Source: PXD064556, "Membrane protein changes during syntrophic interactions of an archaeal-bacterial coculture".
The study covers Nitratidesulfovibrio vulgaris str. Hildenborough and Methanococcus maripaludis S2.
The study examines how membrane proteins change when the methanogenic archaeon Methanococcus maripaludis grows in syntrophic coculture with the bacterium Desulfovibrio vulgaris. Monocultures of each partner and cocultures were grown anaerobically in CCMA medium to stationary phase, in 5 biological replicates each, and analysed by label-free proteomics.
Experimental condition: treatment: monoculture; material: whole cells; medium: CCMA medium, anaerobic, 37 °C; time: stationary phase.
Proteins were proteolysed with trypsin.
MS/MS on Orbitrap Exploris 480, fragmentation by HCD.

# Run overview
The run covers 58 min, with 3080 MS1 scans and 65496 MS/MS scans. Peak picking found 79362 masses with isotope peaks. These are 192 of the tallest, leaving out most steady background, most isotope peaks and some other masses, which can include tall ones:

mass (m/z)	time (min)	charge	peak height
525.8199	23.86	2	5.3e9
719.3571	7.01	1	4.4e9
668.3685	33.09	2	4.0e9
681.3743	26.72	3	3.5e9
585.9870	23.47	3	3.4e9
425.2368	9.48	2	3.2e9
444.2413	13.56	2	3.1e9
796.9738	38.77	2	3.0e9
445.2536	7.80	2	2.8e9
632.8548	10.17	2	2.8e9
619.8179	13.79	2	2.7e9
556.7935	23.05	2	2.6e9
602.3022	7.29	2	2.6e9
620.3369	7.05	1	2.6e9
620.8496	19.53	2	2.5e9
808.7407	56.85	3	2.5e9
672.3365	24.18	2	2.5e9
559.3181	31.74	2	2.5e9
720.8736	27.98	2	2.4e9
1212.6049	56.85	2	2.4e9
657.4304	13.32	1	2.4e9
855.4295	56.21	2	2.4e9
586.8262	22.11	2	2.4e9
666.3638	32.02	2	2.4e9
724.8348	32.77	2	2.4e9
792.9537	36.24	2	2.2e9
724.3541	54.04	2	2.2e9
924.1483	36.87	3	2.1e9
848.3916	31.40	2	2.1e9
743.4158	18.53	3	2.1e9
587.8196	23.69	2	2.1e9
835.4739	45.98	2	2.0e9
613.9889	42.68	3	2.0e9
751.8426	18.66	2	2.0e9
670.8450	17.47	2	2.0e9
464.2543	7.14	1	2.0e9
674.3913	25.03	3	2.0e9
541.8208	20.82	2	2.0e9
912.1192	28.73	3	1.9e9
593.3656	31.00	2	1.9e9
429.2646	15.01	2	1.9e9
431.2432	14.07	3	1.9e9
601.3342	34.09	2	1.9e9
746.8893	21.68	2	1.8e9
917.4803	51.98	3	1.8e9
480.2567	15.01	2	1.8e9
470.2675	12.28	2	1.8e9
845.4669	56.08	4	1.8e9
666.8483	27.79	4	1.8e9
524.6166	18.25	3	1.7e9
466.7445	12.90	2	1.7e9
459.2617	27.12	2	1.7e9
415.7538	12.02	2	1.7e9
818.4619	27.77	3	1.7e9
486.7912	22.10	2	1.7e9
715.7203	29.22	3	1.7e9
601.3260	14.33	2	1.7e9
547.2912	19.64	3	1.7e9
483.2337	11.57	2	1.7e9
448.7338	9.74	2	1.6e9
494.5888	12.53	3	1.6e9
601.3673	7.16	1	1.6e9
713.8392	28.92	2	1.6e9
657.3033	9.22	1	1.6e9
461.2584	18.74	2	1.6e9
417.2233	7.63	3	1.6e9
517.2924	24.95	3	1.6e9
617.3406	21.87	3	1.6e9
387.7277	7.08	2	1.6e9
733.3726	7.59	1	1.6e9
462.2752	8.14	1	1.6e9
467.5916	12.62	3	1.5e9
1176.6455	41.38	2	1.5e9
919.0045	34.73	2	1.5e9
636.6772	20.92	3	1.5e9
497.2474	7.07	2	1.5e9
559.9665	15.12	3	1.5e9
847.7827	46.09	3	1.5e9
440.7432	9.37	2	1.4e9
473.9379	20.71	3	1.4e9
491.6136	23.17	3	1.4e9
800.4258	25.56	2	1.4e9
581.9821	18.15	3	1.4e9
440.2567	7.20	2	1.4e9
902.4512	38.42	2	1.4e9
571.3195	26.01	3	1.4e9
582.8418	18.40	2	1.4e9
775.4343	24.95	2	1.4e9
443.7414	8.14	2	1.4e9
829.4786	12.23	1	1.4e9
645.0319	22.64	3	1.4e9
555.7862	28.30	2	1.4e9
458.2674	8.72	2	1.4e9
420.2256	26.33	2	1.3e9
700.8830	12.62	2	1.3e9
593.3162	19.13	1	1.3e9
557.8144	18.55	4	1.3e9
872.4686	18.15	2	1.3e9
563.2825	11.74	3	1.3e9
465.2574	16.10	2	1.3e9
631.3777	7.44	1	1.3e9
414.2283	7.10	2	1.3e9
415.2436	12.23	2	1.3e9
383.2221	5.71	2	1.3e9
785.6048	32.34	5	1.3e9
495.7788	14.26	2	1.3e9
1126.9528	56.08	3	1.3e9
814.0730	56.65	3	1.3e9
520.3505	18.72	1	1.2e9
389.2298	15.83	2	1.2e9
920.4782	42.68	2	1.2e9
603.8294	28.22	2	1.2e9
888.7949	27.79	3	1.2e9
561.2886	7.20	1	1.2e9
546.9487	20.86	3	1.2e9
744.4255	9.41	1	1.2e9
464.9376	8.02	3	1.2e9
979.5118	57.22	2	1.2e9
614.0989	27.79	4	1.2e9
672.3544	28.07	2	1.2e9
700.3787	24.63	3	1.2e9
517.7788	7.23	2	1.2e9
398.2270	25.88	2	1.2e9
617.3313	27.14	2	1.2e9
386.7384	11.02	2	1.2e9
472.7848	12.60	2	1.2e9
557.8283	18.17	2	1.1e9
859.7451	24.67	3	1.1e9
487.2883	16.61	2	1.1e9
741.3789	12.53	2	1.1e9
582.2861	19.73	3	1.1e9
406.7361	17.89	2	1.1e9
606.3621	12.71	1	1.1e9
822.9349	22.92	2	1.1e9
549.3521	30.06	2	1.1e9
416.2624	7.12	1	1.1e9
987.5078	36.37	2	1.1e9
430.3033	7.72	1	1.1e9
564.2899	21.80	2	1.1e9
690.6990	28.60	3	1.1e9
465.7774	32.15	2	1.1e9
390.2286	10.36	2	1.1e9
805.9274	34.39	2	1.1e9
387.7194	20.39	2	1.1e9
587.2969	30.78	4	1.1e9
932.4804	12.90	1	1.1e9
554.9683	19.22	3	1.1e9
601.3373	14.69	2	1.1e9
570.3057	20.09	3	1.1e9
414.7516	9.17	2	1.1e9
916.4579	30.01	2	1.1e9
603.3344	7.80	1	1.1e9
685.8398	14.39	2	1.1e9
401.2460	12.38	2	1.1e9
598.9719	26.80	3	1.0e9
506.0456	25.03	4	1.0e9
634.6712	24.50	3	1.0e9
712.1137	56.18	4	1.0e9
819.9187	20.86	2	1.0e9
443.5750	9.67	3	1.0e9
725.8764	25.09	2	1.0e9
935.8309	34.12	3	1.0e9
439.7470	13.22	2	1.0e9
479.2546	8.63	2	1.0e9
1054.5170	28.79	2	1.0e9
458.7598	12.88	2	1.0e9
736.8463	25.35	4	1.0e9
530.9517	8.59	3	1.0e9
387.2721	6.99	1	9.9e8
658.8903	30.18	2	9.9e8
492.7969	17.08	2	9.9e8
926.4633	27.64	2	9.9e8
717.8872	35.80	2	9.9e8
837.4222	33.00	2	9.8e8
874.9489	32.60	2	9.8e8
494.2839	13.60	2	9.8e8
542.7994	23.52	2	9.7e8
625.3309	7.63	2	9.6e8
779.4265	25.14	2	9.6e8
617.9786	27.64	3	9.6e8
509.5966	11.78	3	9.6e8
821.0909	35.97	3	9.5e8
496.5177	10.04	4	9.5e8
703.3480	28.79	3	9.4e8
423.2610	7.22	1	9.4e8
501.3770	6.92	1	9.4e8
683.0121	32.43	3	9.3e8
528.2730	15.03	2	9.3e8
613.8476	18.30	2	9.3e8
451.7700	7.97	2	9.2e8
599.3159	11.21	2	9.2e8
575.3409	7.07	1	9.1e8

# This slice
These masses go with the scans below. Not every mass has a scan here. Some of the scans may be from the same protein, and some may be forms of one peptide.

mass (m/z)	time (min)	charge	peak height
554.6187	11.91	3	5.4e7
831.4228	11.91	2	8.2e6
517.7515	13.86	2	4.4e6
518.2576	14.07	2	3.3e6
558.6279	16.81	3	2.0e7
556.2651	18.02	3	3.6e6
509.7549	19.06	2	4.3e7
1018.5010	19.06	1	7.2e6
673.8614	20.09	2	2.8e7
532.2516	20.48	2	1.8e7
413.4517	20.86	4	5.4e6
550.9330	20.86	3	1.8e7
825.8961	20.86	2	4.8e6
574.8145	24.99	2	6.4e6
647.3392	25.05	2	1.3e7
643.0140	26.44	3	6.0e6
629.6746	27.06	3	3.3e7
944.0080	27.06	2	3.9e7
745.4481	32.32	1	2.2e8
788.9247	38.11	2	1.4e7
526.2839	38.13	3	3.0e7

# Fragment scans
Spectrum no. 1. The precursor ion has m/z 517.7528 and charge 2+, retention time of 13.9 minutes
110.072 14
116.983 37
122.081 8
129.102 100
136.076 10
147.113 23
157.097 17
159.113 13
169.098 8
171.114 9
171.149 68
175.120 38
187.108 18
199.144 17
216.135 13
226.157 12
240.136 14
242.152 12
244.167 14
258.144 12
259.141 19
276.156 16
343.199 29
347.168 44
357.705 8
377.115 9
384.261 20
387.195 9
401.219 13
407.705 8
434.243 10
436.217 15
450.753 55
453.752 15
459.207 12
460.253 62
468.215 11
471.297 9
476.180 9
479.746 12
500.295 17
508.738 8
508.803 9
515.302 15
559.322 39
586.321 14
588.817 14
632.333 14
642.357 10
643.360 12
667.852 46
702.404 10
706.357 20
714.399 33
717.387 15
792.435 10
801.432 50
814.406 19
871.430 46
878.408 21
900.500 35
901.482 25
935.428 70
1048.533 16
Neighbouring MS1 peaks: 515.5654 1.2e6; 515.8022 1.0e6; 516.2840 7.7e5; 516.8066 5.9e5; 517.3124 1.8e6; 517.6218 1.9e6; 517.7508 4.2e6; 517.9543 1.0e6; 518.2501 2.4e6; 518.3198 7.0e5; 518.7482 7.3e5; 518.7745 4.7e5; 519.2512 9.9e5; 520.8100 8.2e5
Assignment: VGGDM(ox)VLGDR
Confidence: 0.99
Source protein: Hydrogenase expression/formation protein related (MMP0291, Q6M0H9)
Ion assignments:
| m/z | ion |
|---|---|
| 129.102 | a2 |
| 157.097 | b2 |
| 175.120 | y1 |
| 347.168 | y3 |
| 377.115 | int. GGDM(ox) |
| 436.217 | y9-CH4SO^2 |
| 459.207 | y9-H2O^2 |
| 460.253 | y4 |
| 468.215 | y9^2 |
| 476.180 | b5 |
| 508.738 | precursor-H2O^2 |
| 559.322 | y5 |
| 642.357 | y6-CH4SO |
| 706.357 | y6 |
| 814.406 | y8-CH4SO |
| 871.430 | y9-CH4SO |
| 878.408 | y8 |
| 935.428 | y9 |

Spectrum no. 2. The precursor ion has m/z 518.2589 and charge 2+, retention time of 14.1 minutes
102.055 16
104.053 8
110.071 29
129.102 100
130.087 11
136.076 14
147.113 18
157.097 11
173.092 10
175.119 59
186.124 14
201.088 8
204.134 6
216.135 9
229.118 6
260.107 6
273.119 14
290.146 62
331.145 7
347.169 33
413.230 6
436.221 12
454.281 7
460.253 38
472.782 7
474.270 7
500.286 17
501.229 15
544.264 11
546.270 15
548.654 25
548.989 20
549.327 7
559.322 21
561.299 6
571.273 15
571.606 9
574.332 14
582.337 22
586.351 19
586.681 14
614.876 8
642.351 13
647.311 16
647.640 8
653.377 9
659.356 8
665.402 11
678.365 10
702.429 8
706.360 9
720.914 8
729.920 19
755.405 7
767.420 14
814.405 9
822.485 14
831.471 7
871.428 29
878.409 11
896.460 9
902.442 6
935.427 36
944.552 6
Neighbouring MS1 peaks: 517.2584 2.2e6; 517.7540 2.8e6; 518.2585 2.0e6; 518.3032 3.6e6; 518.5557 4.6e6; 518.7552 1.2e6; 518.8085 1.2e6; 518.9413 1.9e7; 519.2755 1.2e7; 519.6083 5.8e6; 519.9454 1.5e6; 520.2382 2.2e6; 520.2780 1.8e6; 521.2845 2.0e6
Assignment: VGGDM(ox)VLGDR picked at isotope +1
Confidence: 0.90
Source protein: Hydrogenase expression/formation protein related (MMP0291, Q6M0H9)
Ion assignments:
| m/z | ion |
|---|---|
| 104.053 | imm. M |
| 129.102 | a2 |
| 157.097 | b2 |
| 175.119 | y1 |
| 186.124 | a3 |
| 273.119 | y2-NH3 |
| 290.146 | y2 |
| 347.169 | y3 |
| 460.253 | y4 |
| 559.322 | y5 |
| 706.360 | y6 |
| 814.405 | y8-CH4SO |
| 871.428 | y9-CH4SO |
| 878.409 | y8 |
| 935.427 | y9 |

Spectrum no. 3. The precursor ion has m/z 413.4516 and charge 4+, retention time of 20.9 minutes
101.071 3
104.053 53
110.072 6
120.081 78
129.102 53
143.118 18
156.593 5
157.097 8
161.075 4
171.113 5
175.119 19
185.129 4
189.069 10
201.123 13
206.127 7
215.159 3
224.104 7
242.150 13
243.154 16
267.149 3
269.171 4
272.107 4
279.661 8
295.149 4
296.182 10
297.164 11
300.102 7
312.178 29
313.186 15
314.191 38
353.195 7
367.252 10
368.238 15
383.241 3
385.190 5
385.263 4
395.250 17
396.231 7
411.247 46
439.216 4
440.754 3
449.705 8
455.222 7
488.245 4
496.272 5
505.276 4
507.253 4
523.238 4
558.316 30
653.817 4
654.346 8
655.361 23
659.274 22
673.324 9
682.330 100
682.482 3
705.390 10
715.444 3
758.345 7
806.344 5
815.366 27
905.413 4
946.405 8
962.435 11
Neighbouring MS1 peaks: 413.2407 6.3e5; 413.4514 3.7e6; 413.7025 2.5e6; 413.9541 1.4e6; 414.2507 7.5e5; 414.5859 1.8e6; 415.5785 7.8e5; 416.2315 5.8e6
Assignment: MGVGSRGEGDFFVHR
Confidence: 0.99
Source protein: Hydrogenase expression/formation protein related (MMP0291, Q6M0H9)
Ion assignments:
| m/z | ion |
|---|---|
| 104.053 | imm. M |
| 110.072 | imm. H |
| 120.081 | imm. F |
| 129.102 | int. GV-CO |
| 156.593 | y2^2 |
| 157.097 | int. GV |
| 161.075 | a2 |
| 175.119 | y1 |
| 189.069 | b2 |
| 206.127 | y3^2 |
| 279.661 | y4^2 |
| 295.149 | y2-NH3 |
| 312.178 | y2 |
| 353.195 | y5^2 |
| 411.247 | y3 |
| 439.216 | y7^2 |
| 455.222 | y12^3 |
| 488.245 | y13^3 |
| 507.253 | y14^3 |
| 558.316 | y4 |
| 653.817 | y11^2 |
| 673.324 | y12-H2O^2 |
| 682.330 | y12^2 |
| 705.390 | y5 |
| 946.405 | b10 |

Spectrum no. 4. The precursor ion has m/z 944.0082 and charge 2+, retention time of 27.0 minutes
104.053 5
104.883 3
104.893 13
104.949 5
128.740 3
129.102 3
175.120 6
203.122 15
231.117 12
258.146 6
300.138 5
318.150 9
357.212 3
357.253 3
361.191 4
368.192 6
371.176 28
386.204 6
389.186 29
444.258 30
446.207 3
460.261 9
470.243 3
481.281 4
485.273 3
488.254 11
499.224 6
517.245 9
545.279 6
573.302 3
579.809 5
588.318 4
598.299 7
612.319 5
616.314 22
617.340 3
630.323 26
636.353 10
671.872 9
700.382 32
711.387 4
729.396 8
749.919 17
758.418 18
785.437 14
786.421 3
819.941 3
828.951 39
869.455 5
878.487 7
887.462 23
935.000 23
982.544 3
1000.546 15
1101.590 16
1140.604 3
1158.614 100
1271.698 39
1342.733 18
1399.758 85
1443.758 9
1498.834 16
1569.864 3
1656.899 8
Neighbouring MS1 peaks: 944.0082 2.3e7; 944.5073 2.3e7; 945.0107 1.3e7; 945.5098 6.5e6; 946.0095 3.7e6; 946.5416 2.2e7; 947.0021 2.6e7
Assignment: MVSAVGAIGTIEKGEPTAR
Confidence: 0.99
Source protein: Hydrogenase expression/formation protein related (MMP0291, Q6M0H9)
Ion assignments:
| m/z | ion |
|---|---|
| 104.053 | imm. M |
| 175.120 | y1 |
| 203.122 | a2 |
| 231.117 | b2 |
| 258.146 | int. EK |
| 300.138 | b3-H2O |
| 318.150 | b3 |
| 357.212 | int. VSAV |
| 361.191 | a4 |
| 371.176 | b4-H2O |
| 389.186 | b4 |
| 444.258 | y4 |
| 460.261 | a5 |
| 470.243 | b5-H2O |
| 488.254 | b5 |
| 545.279 | b6 |
| 573.302 | y5 |
| 579.809 | y11^2 |
| 588.318 | a7 |
| 598.299 | b7-H2O |
| 616.314 | b7 |
| 630.323 | y6 |
| 636.353 | y12^2 |
| 671.872 | y13^2 |
| 700.382 | y14^2 |
| 711.387 | b8-H2O |
| 729.396 | b8 |
| 749.919 | y15^2 |
| 758.418 | y7 |
| 785.437 | y16^2 |
| 786.421 | b9 |
| 819.941 | y17-H2O^2 |
| 828.951 | y17^2 |
| 869.455 | b10-H2O |
| 878.487 | y18^2 |
| 887.462 | b10 |
| 935.000 | precursor-H2O^2 |
| 982.544 | b11-H2O |
| 1000.546 | b11 |
| 1101.590 | y10 |
| 1140.604 | y11-H2O |
| 1158.614 | y11 |
| 1271.698 | y12 |
| 1342.733 | y13 |
| 1399.758 | y14 |
| 1443.758 | b15 |
| 1498.834 | y15 |
| 1569.864 | y16 |
| 1656.899 | y17 |

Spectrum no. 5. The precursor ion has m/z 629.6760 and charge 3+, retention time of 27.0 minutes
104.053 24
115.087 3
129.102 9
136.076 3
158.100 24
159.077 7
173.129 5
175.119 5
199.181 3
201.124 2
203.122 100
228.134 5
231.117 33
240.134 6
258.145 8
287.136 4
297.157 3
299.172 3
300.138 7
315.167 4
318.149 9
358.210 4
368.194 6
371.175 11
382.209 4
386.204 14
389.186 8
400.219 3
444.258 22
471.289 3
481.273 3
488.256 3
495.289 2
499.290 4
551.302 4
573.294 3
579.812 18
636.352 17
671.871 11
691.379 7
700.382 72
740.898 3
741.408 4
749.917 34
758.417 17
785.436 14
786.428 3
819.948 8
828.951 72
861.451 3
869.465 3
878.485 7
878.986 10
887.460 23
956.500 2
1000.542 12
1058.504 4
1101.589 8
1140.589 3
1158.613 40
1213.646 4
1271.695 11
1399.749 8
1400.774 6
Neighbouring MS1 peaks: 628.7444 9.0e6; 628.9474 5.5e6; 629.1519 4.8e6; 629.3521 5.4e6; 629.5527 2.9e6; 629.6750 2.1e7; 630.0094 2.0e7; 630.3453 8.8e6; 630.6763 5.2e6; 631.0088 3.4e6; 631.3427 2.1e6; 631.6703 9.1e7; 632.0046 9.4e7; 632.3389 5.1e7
Same neutral mass as scan 4, at another charge and at about the same time. Shared peaks include that scan's y12^2, y13^2, y14, y14^2, y15^2, y16^2, y17^2 and y18^2.
Assignment: MVSAVGAIGTIEKGEPTAR
Confidence: 0.99
Source protein: Hydrogenase expression/formation protein related (MMP0291, Q6M0H9)
Ion assignments:
| m/z | ion |
|---|---|
| 104.053 | imm. M |
| 159.077 | int. SA |
| 175.119 | y1 |
| 203.122 | a2 |
| 228.134 | int. AVG |
| 231.117 | b2 |
| 240.134 | int. EK-H2O |
| 258.145 | int. EK |
| 297.157 | int. EKG-H2O |
| 299.172 | int. AVGA |
| 300.138 | b3-H2O |
| 315.167 | int. EKG |
| 318.149 | b3 |
| 371.175 | b4-H2O |
| 389.186 | b4 |
| 444.258 | y4 |
| 488.256 | b5 |
| 551.302 | y10^2 |
| 573.294 | y5 |
| 579.812 | y11^2 |
| 636.352 | y12^2 |
| 671.871 | y13^2 |
| 691.379 | y14-H2O^2 |
| 700.382 | y14^2 |
| 741.408 | y15-NH3^2 |
| 749.917 | y15^2 |
| 758.417 | y7 |
| 785.436 | y16^2 |
| 819.948 | y17-H2O^2 |
| 828.951 | y17^2 |
| 878.485 | y18^2 |
| 878.986 | y18^2 isotope |
| 887.460 | b10 |
| 1000.542 | b11 |
| 1101.589 | y10 |
| 1158.613 | y11 |
| 1271.695 | y12 |
| 1399.749 | y14 |

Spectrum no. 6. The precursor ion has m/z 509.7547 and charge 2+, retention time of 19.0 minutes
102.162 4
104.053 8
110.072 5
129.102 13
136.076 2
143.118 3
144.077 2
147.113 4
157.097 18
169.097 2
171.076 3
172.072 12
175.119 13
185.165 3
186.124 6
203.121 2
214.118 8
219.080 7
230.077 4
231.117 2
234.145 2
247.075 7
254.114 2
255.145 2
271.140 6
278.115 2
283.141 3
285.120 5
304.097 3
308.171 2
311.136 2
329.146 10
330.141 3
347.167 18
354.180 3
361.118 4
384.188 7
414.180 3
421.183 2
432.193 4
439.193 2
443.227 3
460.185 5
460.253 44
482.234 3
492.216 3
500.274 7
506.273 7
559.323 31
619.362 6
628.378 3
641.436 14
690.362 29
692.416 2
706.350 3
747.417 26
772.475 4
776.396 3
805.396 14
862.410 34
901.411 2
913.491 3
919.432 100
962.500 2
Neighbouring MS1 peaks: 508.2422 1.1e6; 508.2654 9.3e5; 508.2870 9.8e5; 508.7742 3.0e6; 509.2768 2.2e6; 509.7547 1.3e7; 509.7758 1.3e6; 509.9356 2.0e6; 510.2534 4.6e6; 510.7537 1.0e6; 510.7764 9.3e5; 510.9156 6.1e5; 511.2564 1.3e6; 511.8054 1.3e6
Relative to scan 1, this peptide measures about 16.00 Da lighter. Shared peaks include scan 1's b2, y1, y3, y4 and y5. Shifted by that mass: that scan's b5 to 460.185, y6 to 690.362, y8 to 862.410, y9 to 919.432.
Assignment: VGGDMVLGDR
Confidence: 0.99
Source protein: Hydrogenase expression/formation protein related (MMP0291, Q6M0H9)
Ion assignments:
| m/z | ion |
|---|---|
| 104.053 | imm. M |
| 129.102 | a2 |
| 157.097 | b2 |
| 175.119 | y1 |
| 186.124 | a3 |
| 203.121 | int. MV-CO |
| 214.118 | b3 |
| 219.080 | int. DM-CO |
| 230.077 | int. GGD |
| 231.117 | int. MV |
| 247.075 | int. DM |
| 304.097 | int. GDM |
| 311.136 | b4-H2O |
| 329.146 | b4 |
| 330.141 | y3-NH3 |
| 347.167 | y3 |
| 361.118 | int. GGDM |
| 432.193 | a5 |
| 443.227 | y4-NH3 |
| 460.185 | b5 |
| 460.253 | y4 |
| 559.323 | y5 |
| 690.362 | y6 |
| 805.396 | y7 |
| 862.410 | y8 |
| 919.432 | y9 |

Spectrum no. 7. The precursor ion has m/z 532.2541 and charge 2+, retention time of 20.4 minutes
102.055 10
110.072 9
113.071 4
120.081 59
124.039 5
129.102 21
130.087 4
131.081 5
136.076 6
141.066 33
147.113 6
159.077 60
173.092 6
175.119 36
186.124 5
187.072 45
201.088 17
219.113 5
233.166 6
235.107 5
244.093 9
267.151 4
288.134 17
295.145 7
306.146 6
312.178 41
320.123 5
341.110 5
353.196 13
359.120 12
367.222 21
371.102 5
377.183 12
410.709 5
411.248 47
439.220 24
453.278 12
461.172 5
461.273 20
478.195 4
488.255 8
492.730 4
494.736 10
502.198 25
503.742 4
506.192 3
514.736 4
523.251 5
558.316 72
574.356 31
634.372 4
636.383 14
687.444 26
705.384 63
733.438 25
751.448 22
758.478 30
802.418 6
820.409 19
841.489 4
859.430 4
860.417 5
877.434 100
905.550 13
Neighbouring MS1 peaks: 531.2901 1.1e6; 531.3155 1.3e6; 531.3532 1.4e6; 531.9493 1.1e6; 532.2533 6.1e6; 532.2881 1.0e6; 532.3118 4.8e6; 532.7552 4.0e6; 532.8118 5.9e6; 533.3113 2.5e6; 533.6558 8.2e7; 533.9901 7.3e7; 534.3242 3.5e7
Against scan 3, the neutral mass is about 587.28 Da lighter. The peaks in common include scan 3's y1, y2, y3, y4, y5, y5^2 and y7^2. Shifted by that mass: scan 3's b10 to 359.120 (b4 here).
Assignment: GEGDFFVHR
Confidence: 0.99
Source protein: Hydrogenase expression/formation protein related (MMP0291, Q6M0H9)
Ion assignments:
| m/z | ion |
|---|---|
| 102.055 | imm. E |
| 110.072 | imm. H |
| 120.081 | imm. F |
| 159.077 | a2 |
| 175.119 | y1 |
| 187.072 | b2 |
| 244.093 | b3 |
| 267.151 | int. FF-CO |
| 295.145 | int. FF |
| 312.178 | y2 |
| 320.123 | int. GDF |
| 341.110 | b4-H2O |
| 353.196 | y5^2 |
| 359.120 | b4 |
| 410.709 | y6^2 |
| 411.248 | y3 |
| 439.220 | y7^2 |
| 478.195 | a5 |
| 494.736 | y8-H2O^2 |
| 503.742 | y8^2 |
| 506.192 | b5 |
| 523.251 | precursor-H2O^2 |
| 558.316 | y4 |
| 705.384 | y5 |
| 820.409 | y6 |
| 859.430 | y7-H2O |
| 877.434 | y7 |
Likely interfering peptide: GTFAILGKEK, charge 2, m/z 532.31; its peaks: y1 147.113, b3 306.146, b4 377.183, y4 461.273, y5 574.356, y6 687.444, y7 758.478, y8 905.550

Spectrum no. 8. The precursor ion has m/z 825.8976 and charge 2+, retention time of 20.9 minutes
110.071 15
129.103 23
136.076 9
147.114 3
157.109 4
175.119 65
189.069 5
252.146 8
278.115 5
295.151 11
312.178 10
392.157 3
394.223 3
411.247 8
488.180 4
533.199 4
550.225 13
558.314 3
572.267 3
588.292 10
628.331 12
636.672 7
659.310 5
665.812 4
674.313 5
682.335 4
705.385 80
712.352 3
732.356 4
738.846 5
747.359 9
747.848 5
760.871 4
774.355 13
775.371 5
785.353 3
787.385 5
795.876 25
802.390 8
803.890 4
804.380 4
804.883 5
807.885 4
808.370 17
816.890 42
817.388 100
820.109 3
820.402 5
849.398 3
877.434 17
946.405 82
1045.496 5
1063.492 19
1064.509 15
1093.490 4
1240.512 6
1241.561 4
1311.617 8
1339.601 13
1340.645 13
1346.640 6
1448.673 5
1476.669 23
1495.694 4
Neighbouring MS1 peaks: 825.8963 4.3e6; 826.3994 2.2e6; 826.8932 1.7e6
The same neutral mass as scan 3, in a different charge state and at about the same time. The peaks in common include that scan's b2, b10, y1, y2, y3, y4, y5 and y12^2.
Assignment: MGVGSRGEGDFFVHR
Confidence: 0.99
Source protein: Hydrogenase expression/formation protein related (MMP0291, Q6M0H9)
Ion assignments:
| m/z | ion |
|---|---|
| 110.071 | imm. H |
| 157.109 | y1-H2O |
| 175.119 | y1 |
| 189.069 | b2 |
| 295.151 | y2-NH3 |
| 312.178 | y2 |
| 394.223 | y3-NH3 |
| 411.247 | y3 |
| 558.314 | y4 |
| 588.292 | b6 |
| 682.335 | y12^2 |
| 705.385 | y5 |
| 738.846 | b14^2 |
| 774.355 | b8 |
| 802.390 | y6-H2O |
| 816.890 | precursor-H2O^2 |
| 817.388 | precursor-NH3^2 |
| 820.402 | y6 |
| 877.434 | y7 |
| 946.405 | b10 |
| 1045.496 | y9-H2O |
| 1063.492 | y9 |
| 1311.617 | a13 |
| 1339.601 | b13 |
| 1346.640 | y12-NH3 |
| 1448.673 | a14 |
| 1476.669 | b14 |

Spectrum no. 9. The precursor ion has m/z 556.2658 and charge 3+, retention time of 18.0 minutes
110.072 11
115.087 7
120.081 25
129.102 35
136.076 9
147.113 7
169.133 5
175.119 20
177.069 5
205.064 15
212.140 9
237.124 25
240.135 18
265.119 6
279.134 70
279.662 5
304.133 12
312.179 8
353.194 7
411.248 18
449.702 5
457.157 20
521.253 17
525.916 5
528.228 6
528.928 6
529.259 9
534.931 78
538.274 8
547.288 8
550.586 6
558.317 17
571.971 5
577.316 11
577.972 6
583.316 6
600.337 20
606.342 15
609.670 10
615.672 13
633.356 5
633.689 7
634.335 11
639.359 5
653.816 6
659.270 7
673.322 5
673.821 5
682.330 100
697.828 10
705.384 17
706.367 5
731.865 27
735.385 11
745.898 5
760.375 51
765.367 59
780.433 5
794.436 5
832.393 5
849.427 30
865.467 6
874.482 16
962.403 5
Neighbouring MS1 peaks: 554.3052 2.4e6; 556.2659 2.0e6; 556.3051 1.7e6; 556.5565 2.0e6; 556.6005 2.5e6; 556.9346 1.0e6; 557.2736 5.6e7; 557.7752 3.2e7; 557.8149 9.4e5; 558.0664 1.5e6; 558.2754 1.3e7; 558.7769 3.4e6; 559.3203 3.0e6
Relative to scan 8, the neutral mass is about 15.99 Da heavier. Recurring here: scan 8's y1, y2, y3, y4, y5 and y12^2. Shifted by that mass: that scan's b2 to 205.064, b10 to 962.403.
Assignment: M(ox)GVGSRGEGDFFVHR
Confidence: 0.99
Source protein: Hydrogenase expression/formation protein related (MMP0291, Q6M0H9)
Ion assignments:
| m/z | ion |
|---|---|
| 110.072 | imm. H |
| 120.081 | imm. F |
| 175.119 | y1 |
| 177.069 | a2 |
| 205.064 | b2 |
| 240.135 | b3-CH4SO |
| 279.662 | y4^2 |
| 304.133 | b3 |
| 312.179 | y2 |
| 353.194 | y5^2 |
| 411.248 | y3 |
| 534.931 | precursor-CH4SO^3 |
| 550.586 | precursor-NH3^3 |
| 558.317 | y4 |
| 653.816 | y11^2 |
| 673.322 | y12-H2O^2 |
| 673.821 | y12-NH3^2 |
| 682.330 | y12^2 |
| 705.384 | y5 |
| 731.865 | y13^2 |
| 760.375 | y14^2 |
| 962.403 | b10 |

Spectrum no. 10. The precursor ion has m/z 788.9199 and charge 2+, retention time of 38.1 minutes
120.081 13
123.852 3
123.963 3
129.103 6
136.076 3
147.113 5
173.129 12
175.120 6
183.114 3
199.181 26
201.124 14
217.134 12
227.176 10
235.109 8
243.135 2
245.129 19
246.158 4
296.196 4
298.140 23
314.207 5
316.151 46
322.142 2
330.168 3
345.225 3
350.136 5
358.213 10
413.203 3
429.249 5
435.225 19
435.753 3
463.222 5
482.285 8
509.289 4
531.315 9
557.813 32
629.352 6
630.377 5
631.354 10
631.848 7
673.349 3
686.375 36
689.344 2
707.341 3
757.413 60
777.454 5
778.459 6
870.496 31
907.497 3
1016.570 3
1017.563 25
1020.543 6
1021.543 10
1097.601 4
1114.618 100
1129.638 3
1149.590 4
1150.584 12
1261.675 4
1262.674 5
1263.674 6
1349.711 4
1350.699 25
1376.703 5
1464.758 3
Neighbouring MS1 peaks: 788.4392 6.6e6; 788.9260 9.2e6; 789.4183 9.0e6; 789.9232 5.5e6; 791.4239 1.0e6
Assignment: LSDFPFIAGFHVAR
Confidence: 0.99
Source protein: Hydrogenase expression/formation protein related (MMP0291, Q6M0H9)
Ion assignments:
| m/z | ion |
|---|---|
| 120.081 | imm. F |
| 173.129 | a2 |
| 175.120 | y1 |
| 183.114 | b2-H2O |
| 201.124 | b2 |
| 217.134 | int. FP-CO |
| 245.129 | int. FP |
| 246.158 | y2 |
| 298.140 | b3-H2O |
| 316.151 | b3 |
| 345.225 | y3 |
| 350.136 | int. SDF |
| 358.213 | int. PFI |
| 429.249 | int. PFIA |
| 435.225 | a4 |
| 435.753 | y8^2 |
| 463.222 | b4 |
| 482.285 | y4 |
| 509.289 | y9^2 |
| 557.813 | y10^2 |
| 629.352 | y5 |
| 631.354 | y11^2 |
| 686.375 | y6 |
| 707.341 | b6 |
| 757.413 | y7 |
| 870.496 | y8 |
| 1017.563 | y9 |
| 1097.601 | y10-NH3 |
| 1114.618 | y10 |
| 1261.675 | y11 |
| 1376.703 | y12 |
Likely interfering peptide: LISLENEFVGEVVK, charge 2, m/z 788.44; its peaks: y1 147.113, b2 227.176, b3 314.207, y5 531.315, y7 777.454, y9 1020.543, y11 1262.674

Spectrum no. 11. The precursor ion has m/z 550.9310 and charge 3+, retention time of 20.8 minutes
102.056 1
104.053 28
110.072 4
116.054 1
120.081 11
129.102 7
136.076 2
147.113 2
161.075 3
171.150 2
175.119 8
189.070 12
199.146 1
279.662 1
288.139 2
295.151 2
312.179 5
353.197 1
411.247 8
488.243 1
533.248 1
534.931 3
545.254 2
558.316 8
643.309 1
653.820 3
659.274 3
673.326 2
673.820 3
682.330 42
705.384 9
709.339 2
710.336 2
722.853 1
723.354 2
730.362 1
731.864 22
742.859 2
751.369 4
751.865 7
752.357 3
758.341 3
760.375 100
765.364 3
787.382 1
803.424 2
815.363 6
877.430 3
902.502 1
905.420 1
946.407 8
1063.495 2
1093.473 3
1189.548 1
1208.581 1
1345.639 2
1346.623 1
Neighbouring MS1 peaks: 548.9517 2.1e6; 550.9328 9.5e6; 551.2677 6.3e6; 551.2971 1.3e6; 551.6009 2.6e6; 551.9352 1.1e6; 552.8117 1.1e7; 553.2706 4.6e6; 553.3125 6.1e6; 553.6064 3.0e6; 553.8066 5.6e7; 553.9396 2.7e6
The same neutral mass as scan 3, at another charge and at about the same time. Recurring here: scan 3's y3, y4, y4^2, y5, y5^2, y11^2, y12^2 and y13^3.
Assignment: MGVGSRGEGDFFVHR
Confidence: 0.99
Source protein: Hydrogenase expression/formation protein related (MMP0291, Q6M0H9)
Ion assignments:
| m/z | ion |
|---|---|
| 102.056 | imm. E |
| 104.053 | imm. M |
| 110.072 | imm. H |
| 120.081 | imm. F |
| 161.075 | a2 |
| 175.119 | y1 |
| 189.070 | b2 |
| 279.662 | y4^2 |
| 288.139 | b3 |
| 295.151 | y2-NH3 |
| 312.179 | y2 |
| 353.197 | y5^2 |
| 411.247 | y3 |
| 488.243 | y13^3 |
| 545.254 | precursor-NH3^3 |
| 558.316 | y4 |
| 653.820 | y11^2 |
| 673.326 | y12-H2O^2 |
| 673.820 | y12-NH3^2 |
| 682.330 | y12^2 |
| 705.384 | y5 |
| 722.853 | y13-H2O^2 |
| 723.354 | y13-NH3^2 |
| 731.864 | y13^2 |
| 751.369 | y14-H2O^2 |
| 751.865 | y14-NH3^2 |
| 760.375 | y14^2 |
| 877.430 | y7 |
| 946.407 | b10 |
| 1063.495 | y9 |
| 1093.473 | b11 |
| 1345.639 | y12-H2O |
| 1346.623 | y12-NH3 |

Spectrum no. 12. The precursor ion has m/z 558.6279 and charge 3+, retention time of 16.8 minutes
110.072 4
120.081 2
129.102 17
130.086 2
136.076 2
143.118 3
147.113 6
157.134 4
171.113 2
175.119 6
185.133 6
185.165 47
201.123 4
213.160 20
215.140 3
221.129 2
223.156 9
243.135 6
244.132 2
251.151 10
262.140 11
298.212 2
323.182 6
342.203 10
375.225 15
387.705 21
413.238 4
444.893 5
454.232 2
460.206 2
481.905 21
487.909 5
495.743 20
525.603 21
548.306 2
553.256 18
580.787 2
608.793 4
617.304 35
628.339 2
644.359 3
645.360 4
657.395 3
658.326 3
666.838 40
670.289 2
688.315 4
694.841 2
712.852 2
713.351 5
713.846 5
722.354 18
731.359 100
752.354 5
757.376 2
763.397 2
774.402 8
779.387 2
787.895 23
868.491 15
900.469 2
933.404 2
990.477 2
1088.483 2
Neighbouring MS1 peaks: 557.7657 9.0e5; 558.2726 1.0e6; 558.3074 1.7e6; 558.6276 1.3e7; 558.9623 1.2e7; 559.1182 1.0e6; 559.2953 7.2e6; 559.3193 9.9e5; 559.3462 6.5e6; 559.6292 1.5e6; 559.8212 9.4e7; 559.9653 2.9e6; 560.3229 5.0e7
Assignment: VIEVKDTDEGWARR
Confidence: 0.99
Source protein: Hydrogenase expression/formation protein related (MMP0291, Q6M0H9)
Ion assignments:
| m/z | ion |
|---|---|
| 175.119 | y1 |
| 185.165 | a2 |
| 213.160 | b2 |
| 215.140 | int. IE-CO |
| 243.135 | int. IE |
| 244.132 | int. KD |
| 323.182 | y5^2 |
| 342.203 | b3 |
| 387.705 | y6^2 |
| 444.893 | y11^3 |
| 460.206 | int. KDTD |
| 487.909 | y12^3 |
| 495.743 | y8^2 |
| 525.603 | y13^3 |
| 553.256 | y9^2 |
| 608.793 | y10-NH3^2 |
| 617.304 | y10^2 |
| 628.339 | y5-NH3 |
| 645.360 | y5 |
| 658.326 | y11-NH3^2 |
| 666.838 | y11^2 |
| 722.354 | y12-H2O^2 |
| 731.359 | y12^2 |
| 757.376 | y6-NH3 |
| 774.402 | y6 |
| 779.387 | y13-NH3^2 |
| 787.895 | y13^2 |
| 900.469 | b8 |
| 990.477 | y8 |
| 1088.483 | y9-NH3 |

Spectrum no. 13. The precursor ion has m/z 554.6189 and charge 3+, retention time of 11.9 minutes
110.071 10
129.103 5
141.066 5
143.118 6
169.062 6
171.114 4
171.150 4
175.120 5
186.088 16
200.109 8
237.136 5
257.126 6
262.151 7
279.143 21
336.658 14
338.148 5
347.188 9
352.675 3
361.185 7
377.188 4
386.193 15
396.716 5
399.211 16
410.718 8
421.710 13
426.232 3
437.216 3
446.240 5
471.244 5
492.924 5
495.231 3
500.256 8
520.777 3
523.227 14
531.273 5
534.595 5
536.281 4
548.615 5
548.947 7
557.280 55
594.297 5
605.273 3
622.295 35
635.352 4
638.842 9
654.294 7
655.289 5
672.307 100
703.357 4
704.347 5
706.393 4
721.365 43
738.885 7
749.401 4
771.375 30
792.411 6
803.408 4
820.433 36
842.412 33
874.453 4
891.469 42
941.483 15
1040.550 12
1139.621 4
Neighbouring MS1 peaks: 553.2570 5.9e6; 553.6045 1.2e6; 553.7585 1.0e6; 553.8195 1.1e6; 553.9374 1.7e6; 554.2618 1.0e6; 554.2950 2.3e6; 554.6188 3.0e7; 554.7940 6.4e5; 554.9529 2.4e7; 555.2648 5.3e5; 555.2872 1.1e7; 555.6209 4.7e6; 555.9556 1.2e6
Assignment: ANAEHVVVAVDGTHSR
Confidence: 0.99
Source protein: Hydrogenase expression/formation protein related (MMP0291, Q6M0H9)
Ion assignments:
| m/z | ion |
|---|---|
| 110.071 | imm. H |
| 143.118 | int. VA-CO |
| 169.062 | b2-NH3 |
| 171.114 | int. VA |
| 175.120 | y1 |
| 186.088 | b2 |
| 200.109 | y3^2 |
| 237.136 | int. HV |
| 257.126 | b3 |
| 262.151 | y2 |
| 279.143 | y5^2 |
| 336.658 | y6^2 |
| 338.148 | int. AEH |
| 352.675 | b7-NH3^2 |
| 361.185 | b7^2 |
| 377.188 | y7-H2O^2 |
| 386.193 | y7^2 |
| 399.211 | y3 |
| 410.718 | b8^2 |
| 421.710 | y8^2 |
| 437.216 | int. AEHV |
| 446.240 | b9^2 |
| 471.244 | y9^2 |
| 492.924 | y14^3 |
| 495.231 | a5 |
| 500.256 | y4 |
| 520.777 | y10^2 |
| 523.227 | b5 |
| 548.615 | precursor-H2O^3 |
| 548.947 | precursor-NH3^3 |
| 557.280 | y5 |
| 594.297 | a6 |
| 605.273 | b6-NH3 |
| 622.295 | b6 |
| 638.842 | y12^2 |
| 654.294 | y6-H2O |
| 672.307 | y6 |
| 703.357 | y13^2 |
| 721.365 | b7 |
| 738.885 | y14^2 |
| 771.375 | y7 |
| 803.408 | b8-NH3 |
| 820.433 | b8 |
| 842.412 | y8 |
| 891.469 | b9 |
| 941.483 | y9 |
| 1040.550 | y10 |
| 1139.621 | y11 |

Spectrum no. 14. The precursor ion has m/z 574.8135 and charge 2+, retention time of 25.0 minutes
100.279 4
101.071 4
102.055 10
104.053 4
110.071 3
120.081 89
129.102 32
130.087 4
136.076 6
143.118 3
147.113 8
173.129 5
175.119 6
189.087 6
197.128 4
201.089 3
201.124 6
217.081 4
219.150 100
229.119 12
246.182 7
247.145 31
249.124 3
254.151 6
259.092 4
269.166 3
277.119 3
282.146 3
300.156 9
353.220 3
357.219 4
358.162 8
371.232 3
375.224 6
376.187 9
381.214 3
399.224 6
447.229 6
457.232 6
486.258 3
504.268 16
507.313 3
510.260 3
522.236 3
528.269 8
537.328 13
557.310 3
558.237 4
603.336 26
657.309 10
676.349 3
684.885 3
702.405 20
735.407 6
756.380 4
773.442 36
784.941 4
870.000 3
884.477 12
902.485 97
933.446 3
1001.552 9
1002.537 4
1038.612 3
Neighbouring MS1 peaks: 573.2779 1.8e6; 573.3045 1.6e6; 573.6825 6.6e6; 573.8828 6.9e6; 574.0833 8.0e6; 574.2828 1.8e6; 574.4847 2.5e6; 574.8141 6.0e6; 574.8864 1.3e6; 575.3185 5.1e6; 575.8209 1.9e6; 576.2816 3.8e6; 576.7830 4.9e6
Assignment: FVEAVVEEVK
Confidence: 0.99
Source protein: Hydrogenase expression/formation protein related (MMP0291, Q6M0H9)
Ion assignments:
| m/z | ion |
|---|---|
| 102.055 | imm. E |
| 120.081 | imm. F |
| 129.102 | y1-H2O |
| 130.087 | y1-NH3 |
| 147.113 | y1 |
| 201.089 | int. EA |
| 201.124 | int. VE-CO |
| 219.150 | a2 |
| 229.119 | int. VE |
| 246.182 | y2 |
| 247.145 | b2 |
| 259.092 | int. EE |
| 282.146 | int. VEA-H2O |
| 300.156 | int. VEA |
| 358.162 | int. VEE |
| 375.224 | y3 |
| 376.187 | b3 |
| 399.224 | int. VEAV |
| 447.229 | b4 |
| 457.232 | int. VVEE |
| 486.258 | y4-H2O |
| 504.268 | y4 |
| 603.336 | y5 |
| 702.405 | y6 |
| 773.442 | y7 |
| 884.477 | y8-H2O |
| 902.485 | y8 |
| 1001.552 | y9 |

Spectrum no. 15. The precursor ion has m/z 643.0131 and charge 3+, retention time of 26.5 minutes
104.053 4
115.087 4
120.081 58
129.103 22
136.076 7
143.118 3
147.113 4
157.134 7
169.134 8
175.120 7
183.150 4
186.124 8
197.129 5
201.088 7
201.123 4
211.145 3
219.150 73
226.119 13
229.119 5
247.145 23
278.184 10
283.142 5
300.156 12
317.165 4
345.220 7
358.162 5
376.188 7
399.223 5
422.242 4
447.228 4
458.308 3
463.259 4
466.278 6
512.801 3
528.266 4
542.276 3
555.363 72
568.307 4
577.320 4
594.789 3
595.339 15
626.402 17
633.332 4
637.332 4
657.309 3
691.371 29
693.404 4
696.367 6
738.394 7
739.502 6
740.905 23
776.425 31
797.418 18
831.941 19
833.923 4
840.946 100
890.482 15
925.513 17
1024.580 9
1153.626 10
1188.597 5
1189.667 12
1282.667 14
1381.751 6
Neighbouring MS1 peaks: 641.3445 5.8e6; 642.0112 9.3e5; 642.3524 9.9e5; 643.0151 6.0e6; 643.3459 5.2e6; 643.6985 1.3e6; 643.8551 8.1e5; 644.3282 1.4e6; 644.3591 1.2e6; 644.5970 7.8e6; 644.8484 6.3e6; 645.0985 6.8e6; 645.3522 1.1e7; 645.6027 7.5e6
Against scan 14, this peptide measures about 778.41 Da heavier. The peaks in common include that scan's b2, b3 and b4. Shifted by that mass: scan 14's y1 to 925.513 (y7 here), y2 to 1024.580 (y8 here), y3 to 1153.626 (y9 here), y4 to 1282.667 (y10 here).
Assignment: FVEAVVEEVKTTEKYR
Confidence: 0.99
Source protein: Hydrogenase expression/formation protein related (MMP0291, Q6M0H9)
Ion assignments:
| m/z | ion |
|---|---|
| 120.081 | imm. F |
| 136.076 | imm. Y |
| 175.120 | y1 |
| 201.088 | int. EA |
| 201.123 | int. VE-CO |
| 219.150 | a2 |
| 229.119 | int. VE |
| 247.145 | b2 |
| 300.156 | int. VEA |
| 358.162 | int. VEE |
| 376.188 | b3 |
| 399.223 | int. VEAV |
| 447.228 | b4 |
| 463.259 | y7^2 |
| 466.278 | y3 |
| 568.307 | y9-H2O^2 |
| 577.320 | y9^2 |
| 637.332 | precursor-NH3^3 |
| 691.371 | y11^2 |
| 696.367 | y5 |
| 740.905 | y12^2 |
| 776.425 | y13^2 |
| 797.418 | y6 |
| 831.941 | y14-H2O^2 |
| 840.946 | y14^2 |
| 890.482 | y15^2 |
| 925.513 | y7 |
| 1024.580 | y8 |
| 1153.626 | y9 |
| 1282.667 | y10 |

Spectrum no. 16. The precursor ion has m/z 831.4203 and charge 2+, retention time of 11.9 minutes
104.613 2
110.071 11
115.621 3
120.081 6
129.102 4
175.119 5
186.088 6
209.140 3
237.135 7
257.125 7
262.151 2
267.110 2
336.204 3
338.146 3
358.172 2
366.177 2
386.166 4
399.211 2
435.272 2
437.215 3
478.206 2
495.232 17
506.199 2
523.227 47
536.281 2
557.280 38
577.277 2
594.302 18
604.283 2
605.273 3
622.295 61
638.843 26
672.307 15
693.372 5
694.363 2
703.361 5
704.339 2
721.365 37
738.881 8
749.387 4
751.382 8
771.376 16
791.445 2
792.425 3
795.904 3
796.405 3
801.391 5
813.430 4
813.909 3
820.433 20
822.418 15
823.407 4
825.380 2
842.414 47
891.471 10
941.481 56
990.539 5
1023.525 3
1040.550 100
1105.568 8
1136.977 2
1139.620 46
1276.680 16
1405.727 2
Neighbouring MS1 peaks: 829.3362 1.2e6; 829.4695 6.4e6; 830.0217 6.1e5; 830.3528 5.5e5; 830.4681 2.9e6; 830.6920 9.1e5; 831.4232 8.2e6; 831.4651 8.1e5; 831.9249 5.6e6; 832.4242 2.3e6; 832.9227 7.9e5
The same neutral mass as scan 13, at another charge and at about the same time. The peaks in common include that scan's y7, y8, y9, y10, y11, y12^2, y13^2 and y14^2.
Assignment: ANAEHVVVAVDGTHSR
Confidence: 0.99
Source protein: Hydrogenase expression/formation protein related (MMP0291, Q6M0H9)
Ion assignments:
| m/z | ion |
|---|---|
| 110.071 | imm. H |
| 175.119 | y1 |
| 186.088 | b2 |
| 209.140 | int. HV-CO |
| 237.135 | int. HV |
| 257.125 | b3 |
| 262.151 | y2 |
| 267.110 | int. EH |
| 336.204 | int. HVV |
| 338.146 | int. AEH |
| 358.172 | a4 |
| 366.177 | int. EHV |
| 386.166 | b4 |
| 399.211 | y3 |
| 435.272 | int. HVVV |
| 437.215 | int. AEHV |
| 495.232 | a5 |
| 506.199 | b5-NH3 |
| 523.227 | b5 |
| 557.280 | y5 |
| 594.302 | a6 |
| 604.283 | b6-H2O |
| 605.273 | b6-NH3 |
| 622.295 | b6 |
| 638.843 | y12^2 |
| 672.307 | y6 |
| 693.372 | a7 |
| 694.363 | y13-H2O^2 |
| 703.361 | y13^2 |
| 704.339 | b7-NH3 |
| 721.365 | b7 |
| 738.881 | y14^2 |
| 771.376 | y7 |
| 795.904 | y15^2 |
| 796.405 | y15^2 isotope |
| 820.433 | b8 |
| 822.418 | precursor-H2O^2 |
| 825.380 | y8-NH3 |
| 842.414 | y8 |
| 891.471 | b9 |
| 941.481 | y9 |
| 990.539 | b10 |
| 1023.525 | y10-NH3 |
| 1040.550 | y10 |
| 1105.568 | b11 |
| 1139.620 | y11 |
| 1276.680 | y12 |
| 1405.727 | y13 |

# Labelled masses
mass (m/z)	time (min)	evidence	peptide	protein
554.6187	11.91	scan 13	ANAEHVVVAVDGTHSR	Hydrogenase expression/formation protein related (Q6M0H9)
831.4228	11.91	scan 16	ANAEHVVVAVDGTHSR	Hydrogenase expression/formation protein related (Q6M0H9)
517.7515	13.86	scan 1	VGGDM(ox)VLGDR	Hydrogenase expression/formation protein related (Q6M0H9)
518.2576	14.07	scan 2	VGGDM(ox)VLGDR picked at isotope +1	Hydrogenase expression/formation protein related (Q6M0H9)
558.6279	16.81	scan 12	VIEVKDTDEGWARR	Hydrogenase expression/formation protein related (Q6M0H9)
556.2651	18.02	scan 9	M(ox)GVGSRGEGDFFVHR	Hydrogenase expression/formation protein related (Q6M0H9)
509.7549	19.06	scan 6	VGGDMVLGDR	Hydrogenase expression/formation protein related (Q6M0H9)
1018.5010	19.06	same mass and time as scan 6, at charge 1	VGGDMVLGDR	Hydrogenase expression/formation protein related (Q6M0H9)
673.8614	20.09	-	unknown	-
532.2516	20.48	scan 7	GEGDFFVHR	Hydrogenase expression/formation protein related (Q6M0H9)
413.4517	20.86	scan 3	MGVGSRGEGDFFVHR	Hydrogenase expression/formation protein related (Q6M0H9)
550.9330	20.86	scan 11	MGVGSRGEGDFFVHR	Hydrogenase expression/formation protein related (Q6M0H9)
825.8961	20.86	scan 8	MGVGSRGEGDFFVHR	Hydrogenase expression/formation protein related (Q6M0H9)
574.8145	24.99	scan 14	FVEAVVEEVK	Hydrogenase expression/formation protein related (Q6M0H9)
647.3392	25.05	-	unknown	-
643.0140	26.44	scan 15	FVEAVVEEVKTTEKYR	Hydrogenase expression/formation protein related (Q6M0H9)
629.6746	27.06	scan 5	MVSAVGAIGTIEKGEPTAR	Hydrogenase expression/formation protein related (Q6M0H9)
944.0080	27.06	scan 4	MVSAVGAIGTIEKGEPTAR	Hydrogenase expression/formation protein related (Q6M0H9)
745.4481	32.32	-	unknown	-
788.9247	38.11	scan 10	LSDFPFIAGFHVAR	Hydrogenase expression/formation protein related (Q6M0H9)
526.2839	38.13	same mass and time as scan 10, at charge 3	LSDFPFIAGFHVAR	Hydrogenase expression/formation protein related (Q6M0H9)

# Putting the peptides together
- Scans 1, 2, 3, 4, 5, 6, 7, 8, 9, 10, 11, 12, 13, 14, 15 and 16: 9 peptides of Hydrogenase expression/formation protein related (MMP0291, Q6M0H9). These scans cover residues 28-57, 80-94, 122-151 and 208-236 of its 447 residues.